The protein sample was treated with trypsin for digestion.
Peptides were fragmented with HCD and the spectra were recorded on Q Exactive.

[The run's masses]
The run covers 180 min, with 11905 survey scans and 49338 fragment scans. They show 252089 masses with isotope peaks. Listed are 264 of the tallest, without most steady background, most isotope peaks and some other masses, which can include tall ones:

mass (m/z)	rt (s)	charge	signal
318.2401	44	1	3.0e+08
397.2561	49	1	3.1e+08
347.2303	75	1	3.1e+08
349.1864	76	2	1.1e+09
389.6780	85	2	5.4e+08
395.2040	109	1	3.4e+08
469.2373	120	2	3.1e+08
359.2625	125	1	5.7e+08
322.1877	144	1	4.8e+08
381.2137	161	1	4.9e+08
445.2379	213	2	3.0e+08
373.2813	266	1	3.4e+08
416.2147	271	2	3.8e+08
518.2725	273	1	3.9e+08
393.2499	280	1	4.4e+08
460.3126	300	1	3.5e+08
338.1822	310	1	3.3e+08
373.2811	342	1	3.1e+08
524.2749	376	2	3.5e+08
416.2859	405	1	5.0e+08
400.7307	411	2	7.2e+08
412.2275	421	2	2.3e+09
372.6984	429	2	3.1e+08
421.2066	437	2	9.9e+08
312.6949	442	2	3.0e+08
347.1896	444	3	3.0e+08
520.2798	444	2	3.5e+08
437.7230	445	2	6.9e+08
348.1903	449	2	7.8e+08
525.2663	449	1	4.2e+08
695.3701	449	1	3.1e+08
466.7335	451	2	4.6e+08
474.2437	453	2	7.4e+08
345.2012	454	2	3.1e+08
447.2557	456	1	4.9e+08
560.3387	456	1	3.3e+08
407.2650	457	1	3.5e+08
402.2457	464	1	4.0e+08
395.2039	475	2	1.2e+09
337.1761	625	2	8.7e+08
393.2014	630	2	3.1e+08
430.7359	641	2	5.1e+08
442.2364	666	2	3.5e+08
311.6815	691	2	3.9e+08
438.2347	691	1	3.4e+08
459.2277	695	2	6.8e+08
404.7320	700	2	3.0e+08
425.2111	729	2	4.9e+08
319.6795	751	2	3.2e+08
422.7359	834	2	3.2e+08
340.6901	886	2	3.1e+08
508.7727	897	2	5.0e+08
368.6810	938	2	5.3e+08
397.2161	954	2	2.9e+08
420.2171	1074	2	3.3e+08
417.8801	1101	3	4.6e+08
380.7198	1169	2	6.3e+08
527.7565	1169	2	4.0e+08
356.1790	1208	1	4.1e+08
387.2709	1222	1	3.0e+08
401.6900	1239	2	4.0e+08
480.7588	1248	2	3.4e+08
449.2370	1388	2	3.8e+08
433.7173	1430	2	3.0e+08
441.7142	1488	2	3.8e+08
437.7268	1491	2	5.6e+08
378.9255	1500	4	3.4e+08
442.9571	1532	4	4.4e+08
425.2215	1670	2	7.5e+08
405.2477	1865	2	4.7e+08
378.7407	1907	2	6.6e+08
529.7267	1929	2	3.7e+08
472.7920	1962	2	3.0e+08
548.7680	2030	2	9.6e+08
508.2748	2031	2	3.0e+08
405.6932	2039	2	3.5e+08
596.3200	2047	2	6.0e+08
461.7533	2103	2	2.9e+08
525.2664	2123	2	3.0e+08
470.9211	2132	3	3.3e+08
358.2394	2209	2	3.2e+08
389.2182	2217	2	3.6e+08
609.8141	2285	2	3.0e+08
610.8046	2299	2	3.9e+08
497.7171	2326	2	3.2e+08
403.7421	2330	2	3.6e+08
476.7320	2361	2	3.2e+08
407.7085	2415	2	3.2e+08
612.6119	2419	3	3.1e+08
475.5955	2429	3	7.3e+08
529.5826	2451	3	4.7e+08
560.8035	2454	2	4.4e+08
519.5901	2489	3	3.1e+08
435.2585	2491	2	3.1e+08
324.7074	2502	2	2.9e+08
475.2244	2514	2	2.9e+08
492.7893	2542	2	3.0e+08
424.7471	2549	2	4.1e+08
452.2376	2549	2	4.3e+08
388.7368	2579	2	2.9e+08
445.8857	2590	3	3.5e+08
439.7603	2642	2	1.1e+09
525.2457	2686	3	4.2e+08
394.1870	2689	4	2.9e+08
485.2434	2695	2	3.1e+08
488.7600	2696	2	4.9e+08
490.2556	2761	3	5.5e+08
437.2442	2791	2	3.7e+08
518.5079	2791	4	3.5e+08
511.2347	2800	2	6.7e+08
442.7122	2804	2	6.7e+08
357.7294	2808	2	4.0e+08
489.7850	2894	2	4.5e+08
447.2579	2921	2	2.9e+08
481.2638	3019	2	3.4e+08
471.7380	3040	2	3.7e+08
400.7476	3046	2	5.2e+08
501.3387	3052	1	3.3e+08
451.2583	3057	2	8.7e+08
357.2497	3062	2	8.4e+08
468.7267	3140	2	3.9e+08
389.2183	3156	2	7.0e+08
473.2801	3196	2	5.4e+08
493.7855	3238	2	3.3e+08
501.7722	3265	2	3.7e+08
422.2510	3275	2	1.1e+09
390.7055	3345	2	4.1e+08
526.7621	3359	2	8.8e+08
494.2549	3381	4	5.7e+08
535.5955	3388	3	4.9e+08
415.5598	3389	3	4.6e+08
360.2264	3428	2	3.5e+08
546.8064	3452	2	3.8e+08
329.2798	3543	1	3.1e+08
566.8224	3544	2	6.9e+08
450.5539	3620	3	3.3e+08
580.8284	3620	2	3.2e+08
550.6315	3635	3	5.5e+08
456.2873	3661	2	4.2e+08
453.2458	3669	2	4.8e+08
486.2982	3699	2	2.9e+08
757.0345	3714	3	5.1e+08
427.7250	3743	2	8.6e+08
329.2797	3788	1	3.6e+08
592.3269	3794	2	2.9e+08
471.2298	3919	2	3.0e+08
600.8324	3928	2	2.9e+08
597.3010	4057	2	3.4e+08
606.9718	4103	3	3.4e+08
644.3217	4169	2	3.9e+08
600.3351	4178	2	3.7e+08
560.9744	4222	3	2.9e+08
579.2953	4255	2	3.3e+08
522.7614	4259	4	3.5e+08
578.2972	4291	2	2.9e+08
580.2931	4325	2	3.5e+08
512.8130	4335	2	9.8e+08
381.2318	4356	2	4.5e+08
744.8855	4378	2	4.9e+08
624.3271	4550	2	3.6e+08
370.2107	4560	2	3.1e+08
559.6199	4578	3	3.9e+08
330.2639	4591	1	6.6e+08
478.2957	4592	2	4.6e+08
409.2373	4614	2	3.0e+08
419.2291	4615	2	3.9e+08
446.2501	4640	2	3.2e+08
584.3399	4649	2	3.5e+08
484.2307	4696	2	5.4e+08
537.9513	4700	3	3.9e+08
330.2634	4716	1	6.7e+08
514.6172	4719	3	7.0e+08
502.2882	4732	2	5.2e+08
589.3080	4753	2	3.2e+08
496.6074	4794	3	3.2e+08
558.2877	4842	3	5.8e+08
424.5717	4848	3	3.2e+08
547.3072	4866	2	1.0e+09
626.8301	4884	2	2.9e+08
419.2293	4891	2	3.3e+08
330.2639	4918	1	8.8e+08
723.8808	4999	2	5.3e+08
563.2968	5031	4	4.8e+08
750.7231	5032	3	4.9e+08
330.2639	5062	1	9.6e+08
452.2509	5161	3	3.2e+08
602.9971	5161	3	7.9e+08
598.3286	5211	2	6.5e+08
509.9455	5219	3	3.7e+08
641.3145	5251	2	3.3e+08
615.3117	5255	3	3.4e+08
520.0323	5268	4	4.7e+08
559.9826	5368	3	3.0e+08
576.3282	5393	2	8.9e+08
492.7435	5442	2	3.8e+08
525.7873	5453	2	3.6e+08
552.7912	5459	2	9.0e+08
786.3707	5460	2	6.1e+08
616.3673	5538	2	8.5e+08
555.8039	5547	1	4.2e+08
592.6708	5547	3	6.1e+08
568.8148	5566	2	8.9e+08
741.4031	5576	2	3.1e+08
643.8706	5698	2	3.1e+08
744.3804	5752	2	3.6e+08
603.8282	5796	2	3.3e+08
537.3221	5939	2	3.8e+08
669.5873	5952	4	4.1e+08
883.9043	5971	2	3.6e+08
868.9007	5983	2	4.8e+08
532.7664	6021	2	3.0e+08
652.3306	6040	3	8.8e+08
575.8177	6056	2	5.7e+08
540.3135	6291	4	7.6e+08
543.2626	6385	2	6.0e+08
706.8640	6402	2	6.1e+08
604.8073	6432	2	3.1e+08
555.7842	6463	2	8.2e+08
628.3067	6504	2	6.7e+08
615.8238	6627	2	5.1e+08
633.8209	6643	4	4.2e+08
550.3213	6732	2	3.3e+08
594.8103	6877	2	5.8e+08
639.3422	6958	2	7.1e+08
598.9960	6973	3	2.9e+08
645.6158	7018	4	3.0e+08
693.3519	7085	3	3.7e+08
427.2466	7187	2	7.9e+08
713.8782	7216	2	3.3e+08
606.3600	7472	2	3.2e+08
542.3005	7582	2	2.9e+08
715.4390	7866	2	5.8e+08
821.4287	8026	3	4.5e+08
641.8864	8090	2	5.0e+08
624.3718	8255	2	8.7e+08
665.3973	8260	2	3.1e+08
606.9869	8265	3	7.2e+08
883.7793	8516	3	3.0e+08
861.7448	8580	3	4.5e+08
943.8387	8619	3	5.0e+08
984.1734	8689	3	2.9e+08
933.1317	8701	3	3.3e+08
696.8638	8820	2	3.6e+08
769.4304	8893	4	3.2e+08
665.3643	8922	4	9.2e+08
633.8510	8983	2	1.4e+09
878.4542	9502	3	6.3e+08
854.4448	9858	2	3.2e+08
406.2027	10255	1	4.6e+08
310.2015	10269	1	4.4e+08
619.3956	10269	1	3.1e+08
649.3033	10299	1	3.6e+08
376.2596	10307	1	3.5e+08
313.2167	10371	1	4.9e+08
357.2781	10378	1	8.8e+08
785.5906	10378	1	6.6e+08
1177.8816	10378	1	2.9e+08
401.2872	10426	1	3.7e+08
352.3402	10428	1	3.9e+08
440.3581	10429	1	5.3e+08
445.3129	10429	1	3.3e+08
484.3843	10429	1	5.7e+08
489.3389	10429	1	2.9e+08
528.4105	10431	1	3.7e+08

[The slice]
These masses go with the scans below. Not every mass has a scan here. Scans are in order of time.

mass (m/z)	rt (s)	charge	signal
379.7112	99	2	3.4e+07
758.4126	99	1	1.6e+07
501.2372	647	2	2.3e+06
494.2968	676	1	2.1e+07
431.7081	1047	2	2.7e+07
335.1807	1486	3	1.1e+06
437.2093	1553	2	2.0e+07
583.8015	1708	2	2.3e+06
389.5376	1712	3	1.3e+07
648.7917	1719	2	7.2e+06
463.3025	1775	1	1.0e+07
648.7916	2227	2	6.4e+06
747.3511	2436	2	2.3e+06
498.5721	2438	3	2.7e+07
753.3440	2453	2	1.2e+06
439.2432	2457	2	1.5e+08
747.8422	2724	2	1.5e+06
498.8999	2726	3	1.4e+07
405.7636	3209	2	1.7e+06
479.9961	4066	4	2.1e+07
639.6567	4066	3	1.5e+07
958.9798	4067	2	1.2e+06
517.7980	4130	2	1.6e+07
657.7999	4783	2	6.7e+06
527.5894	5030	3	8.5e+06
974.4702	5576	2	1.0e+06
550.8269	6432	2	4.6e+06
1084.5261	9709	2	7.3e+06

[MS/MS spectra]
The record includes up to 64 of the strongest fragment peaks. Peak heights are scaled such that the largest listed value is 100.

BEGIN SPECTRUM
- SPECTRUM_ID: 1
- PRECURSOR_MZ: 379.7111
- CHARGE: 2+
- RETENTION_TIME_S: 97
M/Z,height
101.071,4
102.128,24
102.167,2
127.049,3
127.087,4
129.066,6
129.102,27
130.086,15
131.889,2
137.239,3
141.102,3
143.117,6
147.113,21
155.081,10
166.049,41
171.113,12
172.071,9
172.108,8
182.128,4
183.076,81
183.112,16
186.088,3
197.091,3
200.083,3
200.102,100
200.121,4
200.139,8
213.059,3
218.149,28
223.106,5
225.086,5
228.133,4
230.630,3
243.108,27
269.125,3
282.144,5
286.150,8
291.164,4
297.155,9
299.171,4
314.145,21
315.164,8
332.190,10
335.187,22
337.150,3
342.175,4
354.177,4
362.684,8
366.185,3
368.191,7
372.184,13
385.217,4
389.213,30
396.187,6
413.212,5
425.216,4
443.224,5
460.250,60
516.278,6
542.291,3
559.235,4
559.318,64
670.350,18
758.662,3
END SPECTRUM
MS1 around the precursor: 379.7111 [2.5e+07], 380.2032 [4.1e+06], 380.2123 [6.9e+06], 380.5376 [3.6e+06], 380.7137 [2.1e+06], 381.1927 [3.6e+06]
Fragment matches:
m/z 147.113: y1
m/z 218.149: y2
m/z 332.190: y3
m/z 389.213: y4
m/z 460.250: y5
m/z 230.630: y5^2
m/z 559.318: y6
m/z 200.102: b2
m/z 299.171: b3
m/z 129.102: y1-18
m/z 130.086: y1-17
m/z 200.139: y2-18
m/z 315.164: y3-17
m/z 372.184: y4-17
m/z 443.224: y5-17
m/z 542.291: y6-17
m/z 670.350: y7-17
m/z 183.076: b2-17
m/z 282.144: b3-17
m/z 172.108: a2
m/z 129.066: int. AG
m/z 143.117: int. VA-28
m/z 171.113: int. VA
m/z 172.071: int. GN
m/z 186.088: int. NA
m/z 228.133: int. QV
m/z 243.108: int. AGN
m/z 314.145: int. AGNA
m/z 342.175: int. VAGN
m/z 101.071: Imm-Q
Candidate: AQVAGNAK (very strong)

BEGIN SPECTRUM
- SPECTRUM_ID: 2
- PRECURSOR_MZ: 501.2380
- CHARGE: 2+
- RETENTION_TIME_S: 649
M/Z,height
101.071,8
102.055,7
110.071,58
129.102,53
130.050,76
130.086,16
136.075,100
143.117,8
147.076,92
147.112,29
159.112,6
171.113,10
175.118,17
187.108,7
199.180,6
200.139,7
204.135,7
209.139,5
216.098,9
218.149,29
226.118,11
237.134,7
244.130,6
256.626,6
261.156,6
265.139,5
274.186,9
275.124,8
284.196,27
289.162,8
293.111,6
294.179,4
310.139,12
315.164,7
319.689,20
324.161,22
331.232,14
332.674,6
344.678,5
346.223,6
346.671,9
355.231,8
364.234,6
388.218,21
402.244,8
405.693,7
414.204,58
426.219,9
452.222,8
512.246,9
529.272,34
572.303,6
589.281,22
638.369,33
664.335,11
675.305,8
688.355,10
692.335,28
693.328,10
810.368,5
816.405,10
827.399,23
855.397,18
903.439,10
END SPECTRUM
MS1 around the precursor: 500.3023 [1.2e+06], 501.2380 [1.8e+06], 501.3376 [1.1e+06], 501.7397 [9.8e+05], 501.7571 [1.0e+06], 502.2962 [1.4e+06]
Fragment matches: none
Candidate: unidentified

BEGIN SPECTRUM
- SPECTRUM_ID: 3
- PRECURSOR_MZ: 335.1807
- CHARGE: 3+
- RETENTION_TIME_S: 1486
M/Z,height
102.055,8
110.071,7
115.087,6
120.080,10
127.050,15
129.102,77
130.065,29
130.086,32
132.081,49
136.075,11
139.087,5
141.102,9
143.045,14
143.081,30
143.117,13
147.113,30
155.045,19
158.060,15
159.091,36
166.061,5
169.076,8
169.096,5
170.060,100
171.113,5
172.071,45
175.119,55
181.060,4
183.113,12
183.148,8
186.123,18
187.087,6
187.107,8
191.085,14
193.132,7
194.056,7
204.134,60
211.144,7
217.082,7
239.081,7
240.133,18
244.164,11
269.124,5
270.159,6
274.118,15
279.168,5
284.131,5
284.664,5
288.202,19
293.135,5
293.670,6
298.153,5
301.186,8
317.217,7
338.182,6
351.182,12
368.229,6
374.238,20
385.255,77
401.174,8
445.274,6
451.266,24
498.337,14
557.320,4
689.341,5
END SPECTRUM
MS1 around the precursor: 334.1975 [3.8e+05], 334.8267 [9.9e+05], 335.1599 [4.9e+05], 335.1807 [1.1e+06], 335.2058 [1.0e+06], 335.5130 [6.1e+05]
Fragment matches:
m/z 147.113: y1
m/z 204.134: y2
m/z 317.217: y3
m/z 374.238: y4
m/z 445.274: y5
m/z 689.341: y7
m/z 129.102: y1-18
m/z 130.086: y1-17
m/z 186.123: y2-18
m/z 187.107: y2-17
m/z 298.153: b2-17
m/z 102.055: Imm-E
m/z 159.091: Imm-W
Candidate: WKDEAGLGK (strong)

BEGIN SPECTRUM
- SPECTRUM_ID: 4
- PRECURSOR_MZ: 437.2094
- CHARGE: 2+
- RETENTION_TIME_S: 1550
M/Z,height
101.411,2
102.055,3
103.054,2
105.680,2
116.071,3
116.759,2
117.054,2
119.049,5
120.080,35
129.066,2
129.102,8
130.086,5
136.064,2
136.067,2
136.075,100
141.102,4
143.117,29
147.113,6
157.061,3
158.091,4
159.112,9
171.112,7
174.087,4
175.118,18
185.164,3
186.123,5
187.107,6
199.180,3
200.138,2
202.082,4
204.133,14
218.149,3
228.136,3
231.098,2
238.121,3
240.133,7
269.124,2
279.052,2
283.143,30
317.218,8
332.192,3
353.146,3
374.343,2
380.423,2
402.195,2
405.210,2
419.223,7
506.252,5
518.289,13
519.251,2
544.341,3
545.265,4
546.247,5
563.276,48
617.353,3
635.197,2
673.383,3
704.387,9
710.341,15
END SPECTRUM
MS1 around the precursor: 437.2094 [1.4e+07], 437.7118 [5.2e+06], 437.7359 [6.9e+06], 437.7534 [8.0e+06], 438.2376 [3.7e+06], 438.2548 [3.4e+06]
Fragment matches:
m/z 175.118: y1
m/z 405.210: y3
m/z 506.252: y4
m/z 563.276: y5
m/z 710.341: y6
m/z 158.091: y1-17
m/z 545.265: y5-18
m/z 546.247: y5-17
m/z 283.143: a2
m/z 231.098: int. TE
m/z 102.055: Imm-E
m/z 120.080: Imm-F
m/z 136.075: Imm-Y
Candidate: YFGTTER (strong)

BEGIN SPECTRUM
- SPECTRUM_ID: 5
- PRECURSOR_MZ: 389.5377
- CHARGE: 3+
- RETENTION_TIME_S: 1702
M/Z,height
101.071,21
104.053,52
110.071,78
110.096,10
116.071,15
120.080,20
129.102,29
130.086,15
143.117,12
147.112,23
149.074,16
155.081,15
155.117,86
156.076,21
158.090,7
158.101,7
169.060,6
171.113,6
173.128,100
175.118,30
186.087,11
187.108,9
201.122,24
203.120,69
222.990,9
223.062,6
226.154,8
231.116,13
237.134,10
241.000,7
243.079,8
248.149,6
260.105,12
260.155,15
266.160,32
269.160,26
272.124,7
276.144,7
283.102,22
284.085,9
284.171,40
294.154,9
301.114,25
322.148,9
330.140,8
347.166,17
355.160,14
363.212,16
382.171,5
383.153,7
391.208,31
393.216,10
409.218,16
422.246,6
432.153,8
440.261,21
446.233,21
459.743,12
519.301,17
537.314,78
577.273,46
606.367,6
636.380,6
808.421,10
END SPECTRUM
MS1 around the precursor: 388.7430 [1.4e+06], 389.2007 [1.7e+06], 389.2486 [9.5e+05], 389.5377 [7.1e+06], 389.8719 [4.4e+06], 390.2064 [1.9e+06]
Fragment matches:
m/z 147.112: y1
m/z 284.171: y2
m/z 440.261: y4
m/z 537.314: y5
m/z 269.160: y5^2
m/z 636.380: y6
m/z 808.421: y8
m/z 231.116: b2
m/z 129.102: y1-18
m/z 130.086: y1-17
m/z 266.160: y2-18
m/z 422.246: y4-18
m/z 459.743: y9-18^2
m/z 203.120: a2
m/z 272.124: int. GDV
m/z 294.154: int. GVH
m/z 301.114: int. QGD
m/z 391.208: int. PGVH
m/z 432.153: int. MQGD
m/z 101.071: Imm-Q
m/z 104.053: Imm-M
m/z 110.071: Imm-H
Candidate: VMQGDVPGVHK (very strong)

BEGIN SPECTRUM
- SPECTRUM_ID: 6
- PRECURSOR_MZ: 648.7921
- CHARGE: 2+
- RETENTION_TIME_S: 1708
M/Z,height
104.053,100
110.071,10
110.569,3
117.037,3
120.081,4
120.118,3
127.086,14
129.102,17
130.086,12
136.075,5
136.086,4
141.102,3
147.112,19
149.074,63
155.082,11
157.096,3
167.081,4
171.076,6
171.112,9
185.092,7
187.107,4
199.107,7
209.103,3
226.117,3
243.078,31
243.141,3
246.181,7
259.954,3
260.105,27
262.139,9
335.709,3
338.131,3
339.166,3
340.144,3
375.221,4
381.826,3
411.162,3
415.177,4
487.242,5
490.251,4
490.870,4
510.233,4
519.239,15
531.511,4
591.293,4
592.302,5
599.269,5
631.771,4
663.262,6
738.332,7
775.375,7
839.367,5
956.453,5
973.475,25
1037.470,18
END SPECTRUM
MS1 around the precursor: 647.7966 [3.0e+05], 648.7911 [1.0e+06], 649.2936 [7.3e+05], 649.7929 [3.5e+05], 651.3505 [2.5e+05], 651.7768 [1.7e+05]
Fragment matches:
m/z 147.112: y1
m/z 262.139: y2
m/z 375.221: y3
m/z 490.251: y4
m/z 591.293: y5
m/z 738.332: y6
m/z 839.367: y7
m/z 1037.470: y9
m/z 519.239: y9^2
m/z 260.105: b2
m/z 129.102: y1-18
m/z 130.086: y1-17
m/z 775.375: y7-64
m/z 973.475: y9-64
m/z 487.242: y9-64^2
m/z 510.233: y9-18^2
m/z 243.078: b2-17
m/z 171.112: int. PT-28
m/z 199.107: int. PT
m/z 226.117: int. QP
m/z 663.262: int. PTTM[+15.9949]TD
m/z 104.053: Imm-M
Candidate: MQPTTM[+15.9949]TDIDK (very strong)

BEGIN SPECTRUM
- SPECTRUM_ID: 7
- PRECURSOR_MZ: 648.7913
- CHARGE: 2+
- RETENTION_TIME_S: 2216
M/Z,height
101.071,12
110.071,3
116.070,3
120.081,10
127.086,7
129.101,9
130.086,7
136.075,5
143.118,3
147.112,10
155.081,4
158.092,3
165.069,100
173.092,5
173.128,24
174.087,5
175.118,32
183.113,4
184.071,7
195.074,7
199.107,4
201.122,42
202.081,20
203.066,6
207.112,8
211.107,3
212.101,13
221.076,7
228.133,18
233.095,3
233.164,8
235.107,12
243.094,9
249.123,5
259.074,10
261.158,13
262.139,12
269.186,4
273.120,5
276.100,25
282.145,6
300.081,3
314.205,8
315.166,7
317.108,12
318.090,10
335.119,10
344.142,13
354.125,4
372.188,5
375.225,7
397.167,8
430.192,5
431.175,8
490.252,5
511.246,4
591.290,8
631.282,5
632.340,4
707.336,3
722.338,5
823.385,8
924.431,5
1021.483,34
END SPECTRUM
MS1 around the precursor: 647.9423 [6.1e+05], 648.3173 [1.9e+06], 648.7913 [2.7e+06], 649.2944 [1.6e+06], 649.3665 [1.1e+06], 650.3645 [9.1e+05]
The same precursor as scan 6, but 8 min later. A modification may sit on another residue here, which would move the fragments between the two sites. Shared peaks include that scan's y1, y2, y3 and y4.
Fragment matches:
m/z 147.112: y1
m/z 262.139: y2
m/z 375.225: y3
m/z 490.252: y4
m/z 722.338: y6
m/z 823.385: y7
m/z 924.431: y8
m/z 1021.483: y9
m/z 511.246: y9^2
m/z 276.100: b2
m/z 129.101: y1-18
m/z 130.086: y1-17
m/z 212.101: b2-64
m/z 259.074: b2-17
m/z 344.142: int. DID
m/z 101.071: Imm-Q
Candidate: M[+15.9949]QPTTMTDIDK (very strong)

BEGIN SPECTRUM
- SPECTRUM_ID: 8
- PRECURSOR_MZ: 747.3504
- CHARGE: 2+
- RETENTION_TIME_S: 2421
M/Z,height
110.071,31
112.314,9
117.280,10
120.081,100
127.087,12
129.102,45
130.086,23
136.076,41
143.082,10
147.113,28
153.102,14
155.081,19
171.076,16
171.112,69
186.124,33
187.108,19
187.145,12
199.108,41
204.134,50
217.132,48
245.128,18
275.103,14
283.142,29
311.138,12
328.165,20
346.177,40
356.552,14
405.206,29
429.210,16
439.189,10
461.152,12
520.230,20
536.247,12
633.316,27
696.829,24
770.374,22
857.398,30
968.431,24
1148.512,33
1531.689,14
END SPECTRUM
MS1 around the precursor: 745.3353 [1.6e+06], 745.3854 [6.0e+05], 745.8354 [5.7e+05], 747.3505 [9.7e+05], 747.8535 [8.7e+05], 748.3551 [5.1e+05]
Fragment matches:
m/z 147.113: y1
m/z 204.134: y2
m/z 405.206: y4
m/z 520.230: y5
m/z 633.316: y6
m/z 770.374: y7
m/z 857.398: y8
m/z 429.210: y8^2
m/z 1148.512: y10
m/z 696.829: y12^2
m/z 199.108: b2
m/z 346.177: b3
m/z 129.102: y1-18
m/z 130.086: y1-17
m/z 186.124: y2-18
m/z 187.108: y2-17
m/z 968.431: y9-17
m/z 328.165: b3-18
m/z 536.247: b9-18^2
m/z 171.112: a2
m/z 217.132: int. PF-28
m/z 245.128: int. PF
m/z 283.142: int. FY-28
m/z 311.138: int. FY
m/z 110.071: Imm-H
m/z 120.081: Imm-F
m/z 136.076: Imm-Y
Candidate: TPFYQSHIDSNGK (very strong)

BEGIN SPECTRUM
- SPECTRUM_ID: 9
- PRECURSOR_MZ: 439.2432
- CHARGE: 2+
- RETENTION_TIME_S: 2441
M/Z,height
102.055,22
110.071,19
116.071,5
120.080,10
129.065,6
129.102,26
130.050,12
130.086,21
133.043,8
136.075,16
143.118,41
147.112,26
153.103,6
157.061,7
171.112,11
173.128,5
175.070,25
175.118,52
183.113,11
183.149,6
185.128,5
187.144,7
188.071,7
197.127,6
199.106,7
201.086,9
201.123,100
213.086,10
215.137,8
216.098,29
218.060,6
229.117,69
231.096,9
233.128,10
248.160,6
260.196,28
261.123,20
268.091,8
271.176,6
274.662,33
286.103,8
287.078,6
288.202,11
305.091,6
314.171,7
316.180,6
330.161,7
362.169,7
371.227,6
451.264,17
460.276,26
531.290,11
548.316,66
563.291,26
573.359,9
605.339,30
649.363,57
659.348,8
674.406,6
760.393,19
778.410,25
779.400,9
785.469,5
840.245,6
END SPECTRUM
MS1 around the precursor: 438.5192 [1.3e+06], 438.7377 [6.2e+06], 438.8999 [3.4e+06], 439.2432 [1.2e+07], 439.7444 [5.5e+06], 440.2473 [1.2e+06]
Fragment matches:
m/z 175.118: y1
m/z 288.202: y2
m/z 451.264: y3
m/z 548.316: y4
m/z 274.662: y4^2
m/z 649.363: y5
m/z 778.410: y6
m/z 229.117: b2
m/z 330.161: b3
m/z 271.176: y2-17
m/z 531.290: y4-17
m/z 316.180: y5-18^2
m/z 760.393: y6-18
m/z 201.123: a2
m/z 171.112: int. TP-28
m/z 199.106: int. TP
m/z 213.086: int. ET-18
m/z 231.096: int. ET
m/z 233.128: int. PY-28
m/z 261.123: int. PY
m/z 362.169: int. TPY
m/z 102.055: Imm-E
m/z 136.075: Imm-Y
Candidate: VETPYIR (very strong)

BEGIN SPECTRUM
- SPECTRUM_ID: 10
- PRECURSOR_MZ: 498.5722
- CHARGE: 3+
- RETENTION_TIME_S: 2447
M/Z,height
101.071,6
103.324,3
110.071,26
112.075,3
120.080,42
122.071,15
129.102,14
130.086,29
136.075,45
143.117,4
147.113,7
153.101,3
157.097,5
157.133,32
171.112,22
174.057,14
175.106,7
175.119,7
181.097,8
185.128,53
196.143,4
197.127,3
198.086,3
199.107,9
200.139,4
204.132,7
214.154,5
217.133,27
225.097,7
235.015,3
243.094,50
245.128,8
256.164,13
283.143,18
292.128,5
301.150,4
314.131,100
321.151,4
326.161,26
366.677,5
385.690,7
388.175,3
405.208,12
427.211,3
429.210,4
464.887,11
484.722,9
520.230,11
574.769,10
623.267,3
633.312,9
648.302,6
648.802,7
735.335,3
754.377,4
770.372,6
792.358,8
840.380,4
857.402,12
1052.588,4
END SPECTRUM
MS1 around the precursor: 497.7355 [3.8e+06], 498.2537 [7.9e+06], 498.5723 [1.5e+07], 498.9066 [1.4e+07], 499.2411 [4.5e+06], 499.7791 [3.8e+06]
The same neutral mass as scan 8, at another charge and at about the same time. Recurring here: that scan's y1, y2, y4, y5, y6, y7, y8 and y8^2.
Fragment matches:
m/z 147.113: y1
m/z 204.132: y2
m/z 405.208: y4
m/z 520.230: y5
m/z 633.312: y6
m/z 770.372: y7
m/z 385.690: y7^2
m/z 857.402: y8
m/z 429.210: y8^2
m/z 574.769: y10^2
m/z 648.302: y11^2
m/z 464.887: y12^3
m/z 199.107: b2
m/z 129.102: y1-18
m/z 130.086: y1-17
m/z 301.150: y3-17
m/z 388.175: y4-17
m/z 840.380: y8-17
m/z 484.722: y9-17^2
m/z 181.097: b2-18
m/z 171.112: a2
m/z 101.071: Imm-Q
m/z 110.071: Imm-H
m/z 120.080: Imm-F
m/z 136.075: Imm-Y
m/z 648.802: y11^2 isotope
Candidate: TPFYQSHIDSNGK (very strong)

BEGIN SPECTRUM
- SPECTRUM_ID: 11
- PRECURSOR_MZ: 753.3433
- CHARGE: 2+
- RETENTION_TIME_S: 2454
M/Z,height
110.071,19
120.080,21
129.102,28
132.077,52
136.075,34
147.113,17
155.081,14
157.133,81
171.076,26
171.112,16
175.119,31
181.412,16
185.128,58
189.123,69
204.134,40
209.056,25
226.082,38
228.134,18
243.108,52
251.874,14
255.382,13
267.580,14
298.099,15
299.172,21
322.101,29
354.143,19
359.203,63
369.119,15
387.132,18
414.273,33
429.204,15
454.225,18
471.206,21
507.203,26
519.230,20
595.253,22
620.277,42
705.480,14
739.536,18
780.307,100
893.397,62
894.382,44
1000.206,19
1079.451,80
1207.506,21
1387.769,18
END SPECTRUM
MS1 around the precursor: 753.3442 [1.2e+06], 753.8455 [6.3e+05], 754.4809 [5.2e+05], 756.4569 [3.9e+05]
Fragment matches:
m/z 175.119: y1
m/z 359.203: y3
m/z 519.230: y4
m/z 620.277: y5
m/z 780.307: y6
m/z 893.397: y7
m/z 1079.451: y9
m/z 1207.506: y10
m/z 185.128: b2
m/z 299.172: b3
m/z 595.253: y10-18^2
m/z 157.133: a2
m/z 228.134: int. LN
m/z 243.108: int. NQ
Candidate: ALNQGEIC[+57.0215]TC[+57.0215]PSR (very strong)

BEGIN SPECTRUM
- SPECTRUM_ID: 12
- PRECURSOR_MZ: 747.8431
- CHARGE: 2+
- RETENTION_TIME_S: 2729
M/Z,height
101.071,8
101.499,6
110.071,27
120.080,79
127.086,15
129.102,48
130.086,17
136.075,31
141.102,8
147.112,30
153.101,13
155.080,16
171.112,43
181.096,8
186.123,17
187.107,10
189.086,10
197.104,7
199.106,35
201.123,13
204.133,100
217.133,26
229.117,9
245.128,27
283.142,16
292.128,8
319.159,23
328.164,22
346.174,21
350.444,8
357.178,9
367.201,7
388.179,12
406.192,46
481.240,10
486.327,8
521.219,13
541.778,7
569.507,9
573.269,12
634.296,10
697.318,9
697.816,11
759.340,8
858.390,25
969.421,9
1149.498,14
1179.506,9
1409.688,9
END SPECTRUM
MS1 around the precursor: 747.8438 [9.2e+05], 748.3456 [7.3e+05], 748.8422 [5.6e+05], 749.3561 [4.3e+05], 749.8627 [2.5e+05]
Relative to scan 10, this peptide measures about 0.98 Da heavier. Recurring here: scan 10's b2, y1 and y2. Shifted by that mass: that scan's y4 to 406.192, y5 to 521.219, y6 to 634.296, y8 to 858.390.
Fragment matches:
m/z 147.112: y1
m/z 204.133: y2
m/z 319.159: y3
m/z 406.192: y4
m/z 521.219: y5
m/z 634.296: y6
m/z 858.390: y8
m/z 697.318: y12^2
m/z 199.106: b2
m/z 346.174: b3
m/z 129.102: y1-18
m/z 130.086: y1-17
m/z 186.123: y2-18
m/z 187.107: y2-17
m/z 388.179: y4-18
m/z 969.421: y9-17
m/z 181.096: b2-18
m/z 328.164: b3-18
m/z 171.112: a2
m/z 201.123: int. ID-28
m/z 217.133: int. PF-28
m/z 229.117: int. ID
m/z 245.128: int. PF
m/z 292.128: int. YQ
m/z 101.071: Imm-Q
m/z 110.071: Imm-H
m/z 120.080: Imm-F
m/z 136.075: Imm-Y
m/z 697.816: y12^2 isotope
Candidate: TPFYQSHIDSN[+0.9840]GK (very strong)

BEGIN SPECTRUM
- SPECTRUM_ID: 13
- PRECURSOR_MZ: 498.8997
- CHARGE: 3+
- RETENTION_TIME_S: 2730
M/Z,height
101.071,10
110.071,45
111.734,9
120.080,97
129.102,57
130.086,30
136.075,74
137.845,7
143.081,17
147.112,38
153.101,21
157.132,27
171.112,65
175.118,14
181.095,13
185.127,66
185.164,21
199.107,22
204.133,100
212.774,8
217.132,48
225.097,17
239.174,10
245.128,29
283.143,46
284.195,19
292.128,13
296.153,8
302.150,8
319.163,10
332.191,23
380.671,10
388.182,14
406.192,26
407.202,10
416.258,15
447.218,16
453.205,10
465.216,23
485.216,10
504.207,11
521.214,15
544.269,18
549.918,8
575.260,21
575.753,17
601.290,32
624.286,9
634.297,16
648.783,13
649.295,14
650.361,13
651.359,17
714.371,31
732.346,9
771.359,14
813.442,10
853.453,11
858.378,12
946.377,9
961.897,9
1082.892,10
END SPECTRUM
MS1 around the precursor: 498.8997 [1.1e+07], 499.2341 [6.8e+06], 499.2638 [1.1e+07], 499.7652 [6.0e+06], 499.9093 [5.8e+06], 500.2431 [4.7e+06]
The same neutral mass as scan 12, in a different charge state and at about the same time. Shared peaks include that scan's b2, y1, y2, y3, y4, y5 and y6.
Fragment matches:
m/z 147.112: y1
m/z 204.133: y2
m/z 319.163: y3
m/z 406.192: y4
m/z 521.214: y5
m/z 634.297: y6
m/z 771.359: y7
m/z 575.260: y10^2
m/z 465.216: y12^3
m/z 199.107: b2
m/z 129.102: y1-18
m/z 130.086: y1-17
m/z 388.182: y4-18
m/z 485.216: y9-17^2
m/z 181.095: b2-18
m/z 171.112: a2
m/z 217.132: int. PF-28
m/z 225.097: int. SH
m/z 245.128: int. PF
m/z 292.128: int. YQ
m/z 453.205: int. SHID
m/z 101.071: Imm-Q
m/z 110.071: Imm-H
m/z 120.080: Imm-F
m/z 136.075: Imm-Y
Candidate: TPFYQSHIDSN[+0.9840]GK (very strong)

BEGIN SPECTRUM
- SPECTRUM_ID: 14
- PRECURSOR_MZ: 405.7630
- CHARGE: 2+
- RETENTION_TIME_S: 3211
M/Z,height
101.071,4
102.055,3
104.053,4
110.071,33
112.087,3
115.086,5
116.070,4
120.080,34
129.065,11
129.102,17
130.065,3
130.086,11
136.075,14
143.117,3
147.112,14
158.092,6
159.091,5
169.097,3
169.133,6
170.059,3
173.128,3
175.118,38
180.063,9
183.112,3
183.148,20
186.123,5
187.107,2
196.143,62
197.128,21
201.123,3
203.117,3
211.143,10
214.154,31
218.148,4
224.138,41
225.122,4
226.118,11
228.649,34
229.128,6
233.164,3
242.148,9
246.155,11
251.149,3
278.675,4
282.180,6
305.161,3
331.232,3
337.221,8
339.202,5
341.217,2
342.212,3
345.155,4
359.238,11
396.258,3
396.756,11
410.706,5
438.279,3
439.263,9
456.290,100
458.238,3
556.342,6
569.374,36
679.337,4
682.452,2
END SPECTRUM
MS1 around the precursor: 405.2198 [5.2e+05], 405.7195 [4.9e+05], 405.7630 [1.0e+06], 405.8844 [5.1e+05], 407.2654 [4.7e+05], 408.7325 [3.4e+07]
Fragment matches:
m/z 175.118: y1
m/z 246.155: y2
m/z 359.238: y3
m/z 456.290: y4
m/z 228.649: y4^2
m/z 569.374: y5
m/z 682.452: y6
m/z 242.148: b2
m/z 158.092: y1-17
m/z 229.128: y2-17
m/z 342.212: y3-17
m/z 438.279: y4-18
m/z 439.263: y4-17
m/z 224.138: b2-18
m/z 225.122: b2-17
m/z 337.221: b3-18
m/z 101.071: a1
m/z 214.154: a2
m/z 396.756: precursor-18^2
m/z 183.148: int. IP-28
m/z 211.143: int. IP
m/z 282.180: int. PIA
m/z 112.087: Imm-R-17
Candidate: QIIPIAR (very strong)

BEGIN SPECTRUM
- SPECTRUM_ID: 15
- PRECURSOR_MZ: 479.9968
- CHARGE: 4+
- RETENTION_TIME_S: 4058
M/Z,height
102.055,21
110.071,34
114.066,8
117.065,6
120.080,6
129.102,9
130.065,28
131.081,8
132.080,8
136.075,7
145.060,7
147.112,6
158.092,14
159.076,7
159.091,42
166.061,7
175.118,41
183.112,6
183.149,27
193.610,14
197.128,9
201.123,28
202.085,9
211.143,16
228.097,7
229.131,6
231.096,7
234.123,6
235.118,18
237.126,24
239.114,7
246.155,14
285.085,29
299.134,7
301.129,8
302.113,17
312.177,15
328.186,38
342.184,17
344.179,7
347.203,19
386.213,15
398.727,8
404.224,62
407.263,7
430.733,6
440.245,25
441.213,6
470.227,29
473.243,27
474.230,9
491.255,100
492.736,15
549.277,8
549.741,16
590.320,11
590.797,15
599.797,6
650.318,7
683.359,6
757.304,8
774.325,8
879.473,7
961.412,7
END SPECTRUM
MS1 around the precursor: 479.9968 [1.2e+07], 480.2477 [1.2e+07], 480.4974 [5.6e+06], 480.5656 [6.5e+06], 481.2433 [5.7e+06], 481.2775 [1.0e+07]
Fragment matches:
m/z 175.118: y1
m/z 246.155: y2
m/z 347.203: y3
m/z 404.224: y4
m/z 491.255: y5
m/z 590.320: y6
m/z 302.113: b2
m/z 774.325: b6
m/z 492.736: b8^2
m/z 549.277: b9^2
m/z 599.797: b10^2
m/z 158.092: y1-17
m/z 229.131: y2-17
m/z 386.213: y4-18
m/z 193.610: y4-18^2
m/z 473.243: y5-18
m/z 474.230: y5-17
m/z 237.126: y5-18^2
m/z 590.797: b10-18^2
m/z 117.065: int. SG-28
m/z 131.081: int. GT-28
m/z 145.060: int. SG
m/z 159.076: int. GT
m/z 183.149: int. PI-28
m/z 211.143: int. PI
m/z 231.096: int. TE
m/z 235.118: int. PH
m/z 239.114: int. HT
m/z 344.179: int. ITE
m/z 683.359: int. PHTHPI
m/z 102.055: Imm-E
m/z 110.071: Imm-H
m/z 159.091: Imm-W
Candidate: WDPHTHPIITEVSGTAR (very strong)

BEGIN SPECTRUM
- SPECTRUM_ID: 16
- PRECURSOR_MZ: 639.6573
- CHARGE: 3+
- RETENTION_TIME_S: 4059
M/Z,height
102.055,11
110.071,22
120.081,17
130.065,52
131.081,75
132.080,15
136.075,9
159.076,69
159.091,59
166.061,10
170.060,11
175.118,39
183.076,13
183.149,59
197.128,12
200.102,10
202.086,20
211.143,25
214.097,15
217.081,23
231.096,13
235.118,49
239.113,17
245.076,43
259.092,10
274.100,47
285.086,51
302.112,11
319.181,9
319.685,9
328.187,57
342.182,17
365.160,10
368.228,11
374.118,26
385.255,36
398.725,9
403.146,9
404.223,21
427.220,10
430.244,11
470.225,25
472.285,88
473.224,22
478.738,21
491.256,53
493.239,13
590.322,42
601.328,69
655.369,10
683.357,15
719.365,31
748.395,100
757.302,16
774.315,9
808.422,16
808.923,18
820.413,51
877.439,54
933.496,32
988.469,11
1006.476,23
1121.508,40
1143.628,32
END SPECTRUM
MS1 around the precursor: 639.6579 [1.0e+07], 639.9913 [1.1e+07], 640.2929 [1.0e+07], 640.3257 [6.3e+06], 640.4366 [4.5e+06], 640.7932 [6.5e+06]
The same neutral mass as scan 15, at another charge and at about the same time. The peaks in common include scan 15's b2, y1, y4, y5 and y6.
Fragment matches:
m/z 175.118: y1
m/z 404.223: y4
m/z 491.256: y5
m/z 590.322: y6
m/z 719.365: y7
m/z 820.413: y8
m/z 933.496: y9
m/z 1143.628: y11
m/z 808.422: y15^2
m/z 302.112: b2
m/z 473.224: int. PHTH
m/z 683.357: int. PHTHPI
m/z 102.055: Imm-E
m/z 110.071: Imm-H
m/z 159.091: Imm-W
m/z 808.923: y15^2 isotope
Candidate: WDPHTHPIITEVSGTAR (very strong)
Likely interfering peptide: SADEEFESPLR, charge 2, m/z 640.29; its peaks: b2 159.076, b3 274.100, y3 385.255, b4 403.146, y4 472.285, y5 601.328, y6 748.395, y7 877.439, y8 1006.476, y9 1121.508

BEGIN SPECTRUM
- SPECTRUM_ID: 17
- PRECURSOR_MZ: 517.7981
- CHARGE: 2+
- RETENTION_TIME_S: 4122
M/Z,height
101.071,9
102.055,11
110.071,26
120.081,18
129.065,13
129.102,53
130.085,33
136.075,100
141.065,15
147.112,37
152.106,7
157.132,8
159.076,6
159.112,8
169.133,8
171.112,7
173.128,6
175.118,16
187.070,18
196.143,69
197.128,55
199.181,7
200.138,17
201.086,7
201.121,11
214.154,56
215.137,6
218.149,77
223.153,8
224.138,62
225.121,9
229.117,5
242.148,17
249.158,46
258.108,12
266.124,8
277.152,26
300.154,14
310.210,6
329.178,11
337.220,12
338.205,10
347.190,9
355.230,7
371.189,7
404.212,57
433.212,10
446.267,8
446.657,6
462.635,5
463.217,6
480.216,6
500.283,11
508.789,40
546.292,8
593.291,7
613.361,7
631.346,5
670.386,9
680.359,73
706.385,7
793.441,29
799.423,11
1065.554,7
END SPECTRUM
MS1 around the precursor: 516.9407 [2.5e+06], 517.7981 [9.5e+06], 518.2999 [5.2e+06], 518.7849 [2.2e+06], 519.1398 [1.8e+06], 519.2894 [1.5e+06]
Fragment matches:
m/z 147.112: y1
m/z 218.149: y2
m/z 347.190: y3
m/z 404.212: y4
m/z 680.359: y6
m/z 793.441: y7
m/z 242.148: b2
m/z 355.230: b3
m/z 129.102: y1-18
m/z 130.085: y1-17
m/z 200.138: y2-18
m/z 201.121: y2-17
m/z 329.178: y3-18
m/z 224.138: b2-18
m/z 225.121: b2-17
m/z 337.220: b3-18
m/z 338.205: b3-17
m/z 500.283: b4-18
m/z 613.361: b5-18
m/z 670.386: b6-18
m/z 799.423: b7-18
m/z 101.071: a1
m/z 214.154: a2
m/z 508.789: precursor-18^2
m/z 159.076: int. GE-28
m/z 171.112: int. LG
m/z 187.070: int. GE
m/z 201.086: int. EA
m/z 249.158: int. IY-28
m/z 258.108: int. GEA
m/z 277.152: int. IY
m/z 300.154: int. LGE
m/z 371.189: int. LGEA
m/z 463.217: int. YLGE
m/z 102.055: Imm-E
m/z 136.075: Imm-Y
Candidate: QLIYLGEAK (very strong)

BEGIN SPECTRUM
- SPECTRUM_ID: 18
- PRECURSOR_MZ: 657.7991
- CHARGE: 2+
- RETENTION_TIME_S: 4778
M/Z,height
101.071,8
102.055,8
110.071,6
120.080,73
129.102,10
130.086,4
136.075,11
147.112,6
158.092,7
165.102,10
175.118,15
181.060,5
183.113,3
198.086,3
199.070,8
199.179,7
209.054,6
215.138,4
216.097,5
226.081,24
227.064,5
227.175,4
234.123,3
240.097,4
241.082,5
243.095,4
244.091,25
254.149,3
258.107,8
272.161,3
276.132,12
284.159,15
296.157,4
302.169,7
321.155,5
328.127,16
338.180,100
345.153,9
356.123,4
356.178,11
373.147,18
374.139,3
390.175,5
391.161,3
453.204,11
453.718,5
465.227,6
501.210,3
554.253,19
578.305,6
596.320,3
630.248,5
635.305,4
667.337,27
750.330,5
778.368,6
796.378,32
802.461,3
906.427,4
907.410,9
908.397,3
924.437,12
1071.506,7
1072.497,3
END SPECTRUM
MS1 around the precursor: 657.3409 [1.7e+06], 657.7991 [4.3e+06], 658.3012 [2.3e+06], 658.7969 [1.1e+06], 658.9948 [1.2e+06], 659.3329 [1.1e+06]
Fragment matches:
m/z 175.118: y1
m/z 338.180: y2
m/z 453.204: y3
m/z 554.253: y4
m/z 667.337: y5
m/z 796.378: y6
m/z 924.437: y7
m/z 1071.506: y8
m/z 244.091: b2
m/z 391.161: b3
m/z 158.092: y1-17
m/z 321.155: y2-17
m/z 778.368: y6-18
m/z 390.175: y6-17^2
m/z 906.427: y7-18
m/z 907.410: y7-17
m/z 453.718: y7-18^2
m/z 226.081: b2-18
m/z 227.064: b2-17
m/z 373.147: b3-18
m/z 501.210: b4-18
m/z 630.248: b5-18
m/z 102.055: a1
m/z 216.097: a2
m/z 215.138: int. LT
m/z 240.097: int. QE-18
m/z 258.107: int. QE
m/z 276.132: int. FQ
m/z 101.071: Imm-Q
m/z 120.080: Imm-F
m/z 136.075: Imm-Y
Candidate: ENFQELTDYR (very strong)

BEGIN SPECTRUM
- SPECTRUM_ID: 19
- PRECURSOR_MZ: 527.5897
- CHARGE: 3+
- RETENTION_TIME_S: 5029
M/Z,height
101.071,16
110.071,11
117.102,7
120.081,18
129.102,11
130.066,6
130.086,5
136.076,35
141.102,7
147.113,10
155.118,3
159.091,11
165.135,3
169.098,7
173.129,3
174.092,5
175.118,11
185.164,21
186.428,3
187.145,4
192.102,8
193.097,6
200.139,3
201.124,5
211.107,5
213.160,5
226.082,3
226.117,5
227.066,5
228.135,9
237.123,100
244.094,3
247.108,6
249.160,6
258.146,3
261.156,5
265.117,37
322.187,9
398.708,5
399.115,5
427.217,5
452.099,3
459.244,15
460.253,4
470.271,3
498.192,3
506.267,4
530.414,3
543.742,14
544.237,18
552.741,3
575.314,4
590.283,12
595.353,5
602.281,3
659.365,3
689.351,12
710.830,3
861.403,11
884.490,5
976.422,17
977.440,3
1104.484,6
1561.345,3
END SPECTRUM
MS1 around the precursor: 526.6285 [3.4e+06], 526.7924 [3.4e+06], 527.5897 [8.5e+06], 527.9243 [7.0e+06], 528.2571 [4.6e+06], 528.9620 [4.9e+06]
Fragment matches:
m/z 175.118: y1
m/z 322.187: y2
m/z 459.244: y3
m/z 590.283: y4
m/z 689.351: y5
m/z 861.403: y7
m/z 976.422: y8
m/z 1104.484: y9
m/z 552.741: y9^2
m/z 602.281: y10^2
m/z 265.117: b2
m/z 543.742: y9-18^2
m/z 544.237: y9-17^2
m/z 247.108: b2-18
m/z 237.123: a2
m/z 185.164: int. IV-28
m/z 200.139: int. VQ-28
m/z 213.160: int. IV
m/z 228.135: int. VQ
m/z 244.094: int. QD
m/z 101.071: Imm-Q
m/z 110.071: Imm-H
m/z 120.081: Imm-F
m/z 136.076: Imm-Y
Candidate: TYIVQDGDVMHFR (very strong)

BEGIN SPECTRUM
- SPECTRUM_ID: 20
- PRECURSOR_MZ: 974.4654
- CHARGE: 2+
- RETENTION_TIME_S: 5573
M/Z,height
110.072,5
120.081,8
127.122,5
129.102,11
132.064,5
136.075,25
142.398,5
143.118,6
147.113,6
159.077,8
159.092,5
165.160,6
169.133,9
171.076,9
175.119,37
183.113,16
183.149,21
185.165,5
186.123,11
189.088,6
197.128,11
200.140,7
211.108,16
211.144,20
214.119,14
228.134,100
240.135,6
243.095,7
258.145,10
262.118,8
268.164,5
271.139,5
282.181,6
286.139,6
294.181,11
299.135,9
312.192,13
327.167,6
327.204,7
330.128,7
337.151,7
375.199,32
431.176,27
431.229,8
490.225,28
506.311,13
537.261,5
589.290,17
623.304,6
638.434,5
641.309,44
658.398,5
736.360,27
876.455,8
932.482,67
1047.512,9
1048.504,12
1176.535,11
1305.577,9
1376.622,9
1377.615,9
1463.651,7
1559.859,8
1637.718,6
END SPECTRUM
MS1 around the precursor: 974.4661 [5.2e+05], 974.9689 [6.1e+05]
Fragment matches: none
Candidate: no confident match

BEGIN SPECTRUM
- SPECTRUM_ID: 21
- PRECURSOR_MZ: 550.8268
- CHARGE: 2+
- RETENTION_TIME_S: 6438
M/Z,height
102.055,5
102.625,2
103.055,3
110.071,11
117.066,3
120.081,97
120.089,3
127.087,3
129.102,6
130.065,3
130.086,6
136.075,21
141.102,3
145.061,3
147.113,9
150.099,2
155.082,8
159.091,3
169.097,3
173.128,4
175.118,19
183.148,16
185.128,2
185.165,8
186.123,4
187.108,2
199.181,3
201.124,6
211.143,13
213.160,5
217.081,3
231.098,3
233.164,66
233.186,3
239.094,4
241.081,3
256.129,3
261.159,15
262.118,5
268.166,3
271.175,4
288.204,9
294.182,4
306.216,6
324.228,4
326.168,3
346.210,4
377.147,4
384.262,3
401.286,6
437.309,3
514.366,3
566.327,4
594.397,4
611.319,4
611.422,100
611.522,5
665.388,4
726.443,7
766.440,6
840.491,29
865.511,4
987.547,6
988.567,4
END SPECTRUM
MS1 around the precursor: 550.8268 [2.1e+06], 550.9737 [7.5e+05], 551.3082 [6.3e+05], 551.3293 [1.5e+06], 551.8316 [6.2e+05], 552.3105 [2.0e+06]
Fragment matches:
m/z 175.118: y1
m/z 288.204: y2
m/z 401.286: y3
m/z 514.366: y4
m/z 611.422: y5
m/z 306.216: y5^2
m/z 726.443: y6
m/z 840.491: y7
m/z 987.547: y8
m/z 261.159: b2
m/z 271.175: y2-17
m/z 384.262: y3-17
m/z 594.397: y5-17
m/z 233.164: a2
m/z 183.148: int. PL-28
m/z 211.143: int. PL
m/z 262.118: int. FN
m/z 324.228: int. PLL
m/z 326.168: int. DPL
m/z 377.147: int. FND
m/z 437.309: int. PLLI
m/z 120.081: Imm-F
Candidate: LFNDPLLIR (very strong)

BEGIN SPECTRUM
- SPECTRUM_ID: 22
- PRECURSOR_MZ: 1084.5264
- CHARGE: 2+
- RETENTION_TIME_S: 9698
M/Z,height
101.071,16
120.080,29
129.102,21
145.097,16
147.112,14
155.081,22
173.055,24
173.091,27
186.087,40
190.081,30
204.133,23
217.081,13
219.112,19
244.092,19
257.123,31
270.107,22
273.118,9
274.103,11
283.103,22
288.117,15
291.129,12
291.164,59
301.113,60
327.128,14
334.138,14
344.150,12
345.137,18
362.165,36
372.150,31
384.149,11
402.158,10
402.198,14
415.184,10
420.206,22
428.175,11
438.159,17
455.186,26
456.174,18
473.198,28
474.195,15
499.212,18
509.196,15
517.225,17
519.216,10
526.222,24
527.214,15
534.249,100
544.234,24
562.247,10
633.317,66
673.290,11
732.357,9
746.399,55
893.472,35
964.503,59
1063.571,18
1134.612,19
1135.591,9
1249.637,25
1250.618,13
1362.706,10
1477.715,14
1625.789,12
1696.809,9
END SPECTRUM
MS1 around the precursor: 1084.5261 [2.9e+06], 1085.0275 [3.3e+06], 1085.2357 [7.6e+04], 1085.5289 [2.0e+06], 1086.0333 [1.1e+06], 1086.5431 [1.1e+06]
Fragment matches:
m/z 147.112: y1
m/z 204.133: y2
m/z 291.164: y3
m/z 420.206: y4
m/z 534.249: y5
m/z 633.317: y6
m/z 746.399: y7
m/z 893.472: y8
m/z 964.503: y9
m/z 1063.571: y10
m/z 1134.612: y11
m/z 1249.637: y12
m/z 1362.706: y13
m/z 173.091: b2
m/z 288.117: b3
m/z 345.137: b4
m/z 473.198: b5
m/z 544.234: b6
m/z 129.102: y1-18
m/z 402.198: y4-18
m/z 517.225: y5-17
m/z 155.081: b2-18
m/z 270.107: b3-18
m/z 327.128: b4-18
m/z 455.186: b5-18
m/z 456.174: b5-17
m/z 526.222: b6-18
m/z 673.290: b7-18
m/z 145.097: a2
m/z 173.055: int. DG
m/z 186.087: int. GQ
m/z 217.081: int. TD
m/z 219.112: int. AF
m/z 244.092: int. NE
m/z 257.123: int. GQA
m/z 274.103: int. TDG
m/z 301.113: int. DGQ
m/z 334.138: int. AFD
m/z 372.150: int. DGQA
m/z 402.158: int. TDGQ
m/z 101.071: Imm-Q
m/z 120.080: Imm-F
Candidate: ATDGQAFDLDAVAFLVNESGK (very strong)

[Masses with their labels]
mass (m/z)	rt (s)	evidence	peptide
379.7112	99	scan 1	AQVAGNAK
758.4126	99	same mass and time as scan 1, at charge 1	AQVAGNAK
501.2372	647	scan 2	no label
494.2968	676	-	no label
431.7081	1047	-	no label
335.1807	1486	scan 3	WKDEAGLGK
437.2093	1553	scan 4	YFGTTER
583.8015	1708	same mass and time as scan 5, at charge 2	VMQGDVPGVHK
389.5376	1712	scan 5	VMQGDVPGVHK
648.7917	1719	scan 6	MQPTTM[+15.9949]TDIDK
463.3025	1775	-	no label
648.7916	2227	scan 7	M[+15.9949]QPTTMTDIDK
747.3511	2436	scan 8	TPFYQSHIDSNGK
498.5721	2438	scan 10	TPFYQSHIDSNGK
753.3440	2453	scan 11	ALNQGEIC[+57.0215]TC[+57.0215]PSR
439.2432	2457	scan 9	VETPYIR
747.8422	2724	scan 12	TPFYQSHIDSN[+0.9840]GK
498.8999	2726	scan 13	TPFYQSHIDSN[+0.9840]GK
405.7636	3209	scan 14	QIIPIAR
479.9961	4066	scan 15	WDPHTHPIITEVSGTAR
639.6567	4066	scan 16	WDPHTHPIITEVSGTAR
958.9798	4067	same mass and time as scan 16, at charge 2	WDPHTHPIITEVSGTAR
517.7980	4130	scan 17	QLIYLGEAK
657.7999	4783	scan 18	ENFQELTDYR
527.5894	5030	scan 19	TYIVQDGDVMHFR
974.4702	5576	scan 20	no label
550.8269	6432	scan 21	LFNDPLLIR
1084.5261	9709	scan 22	ATDGQAFDLDAVAFLVNESGK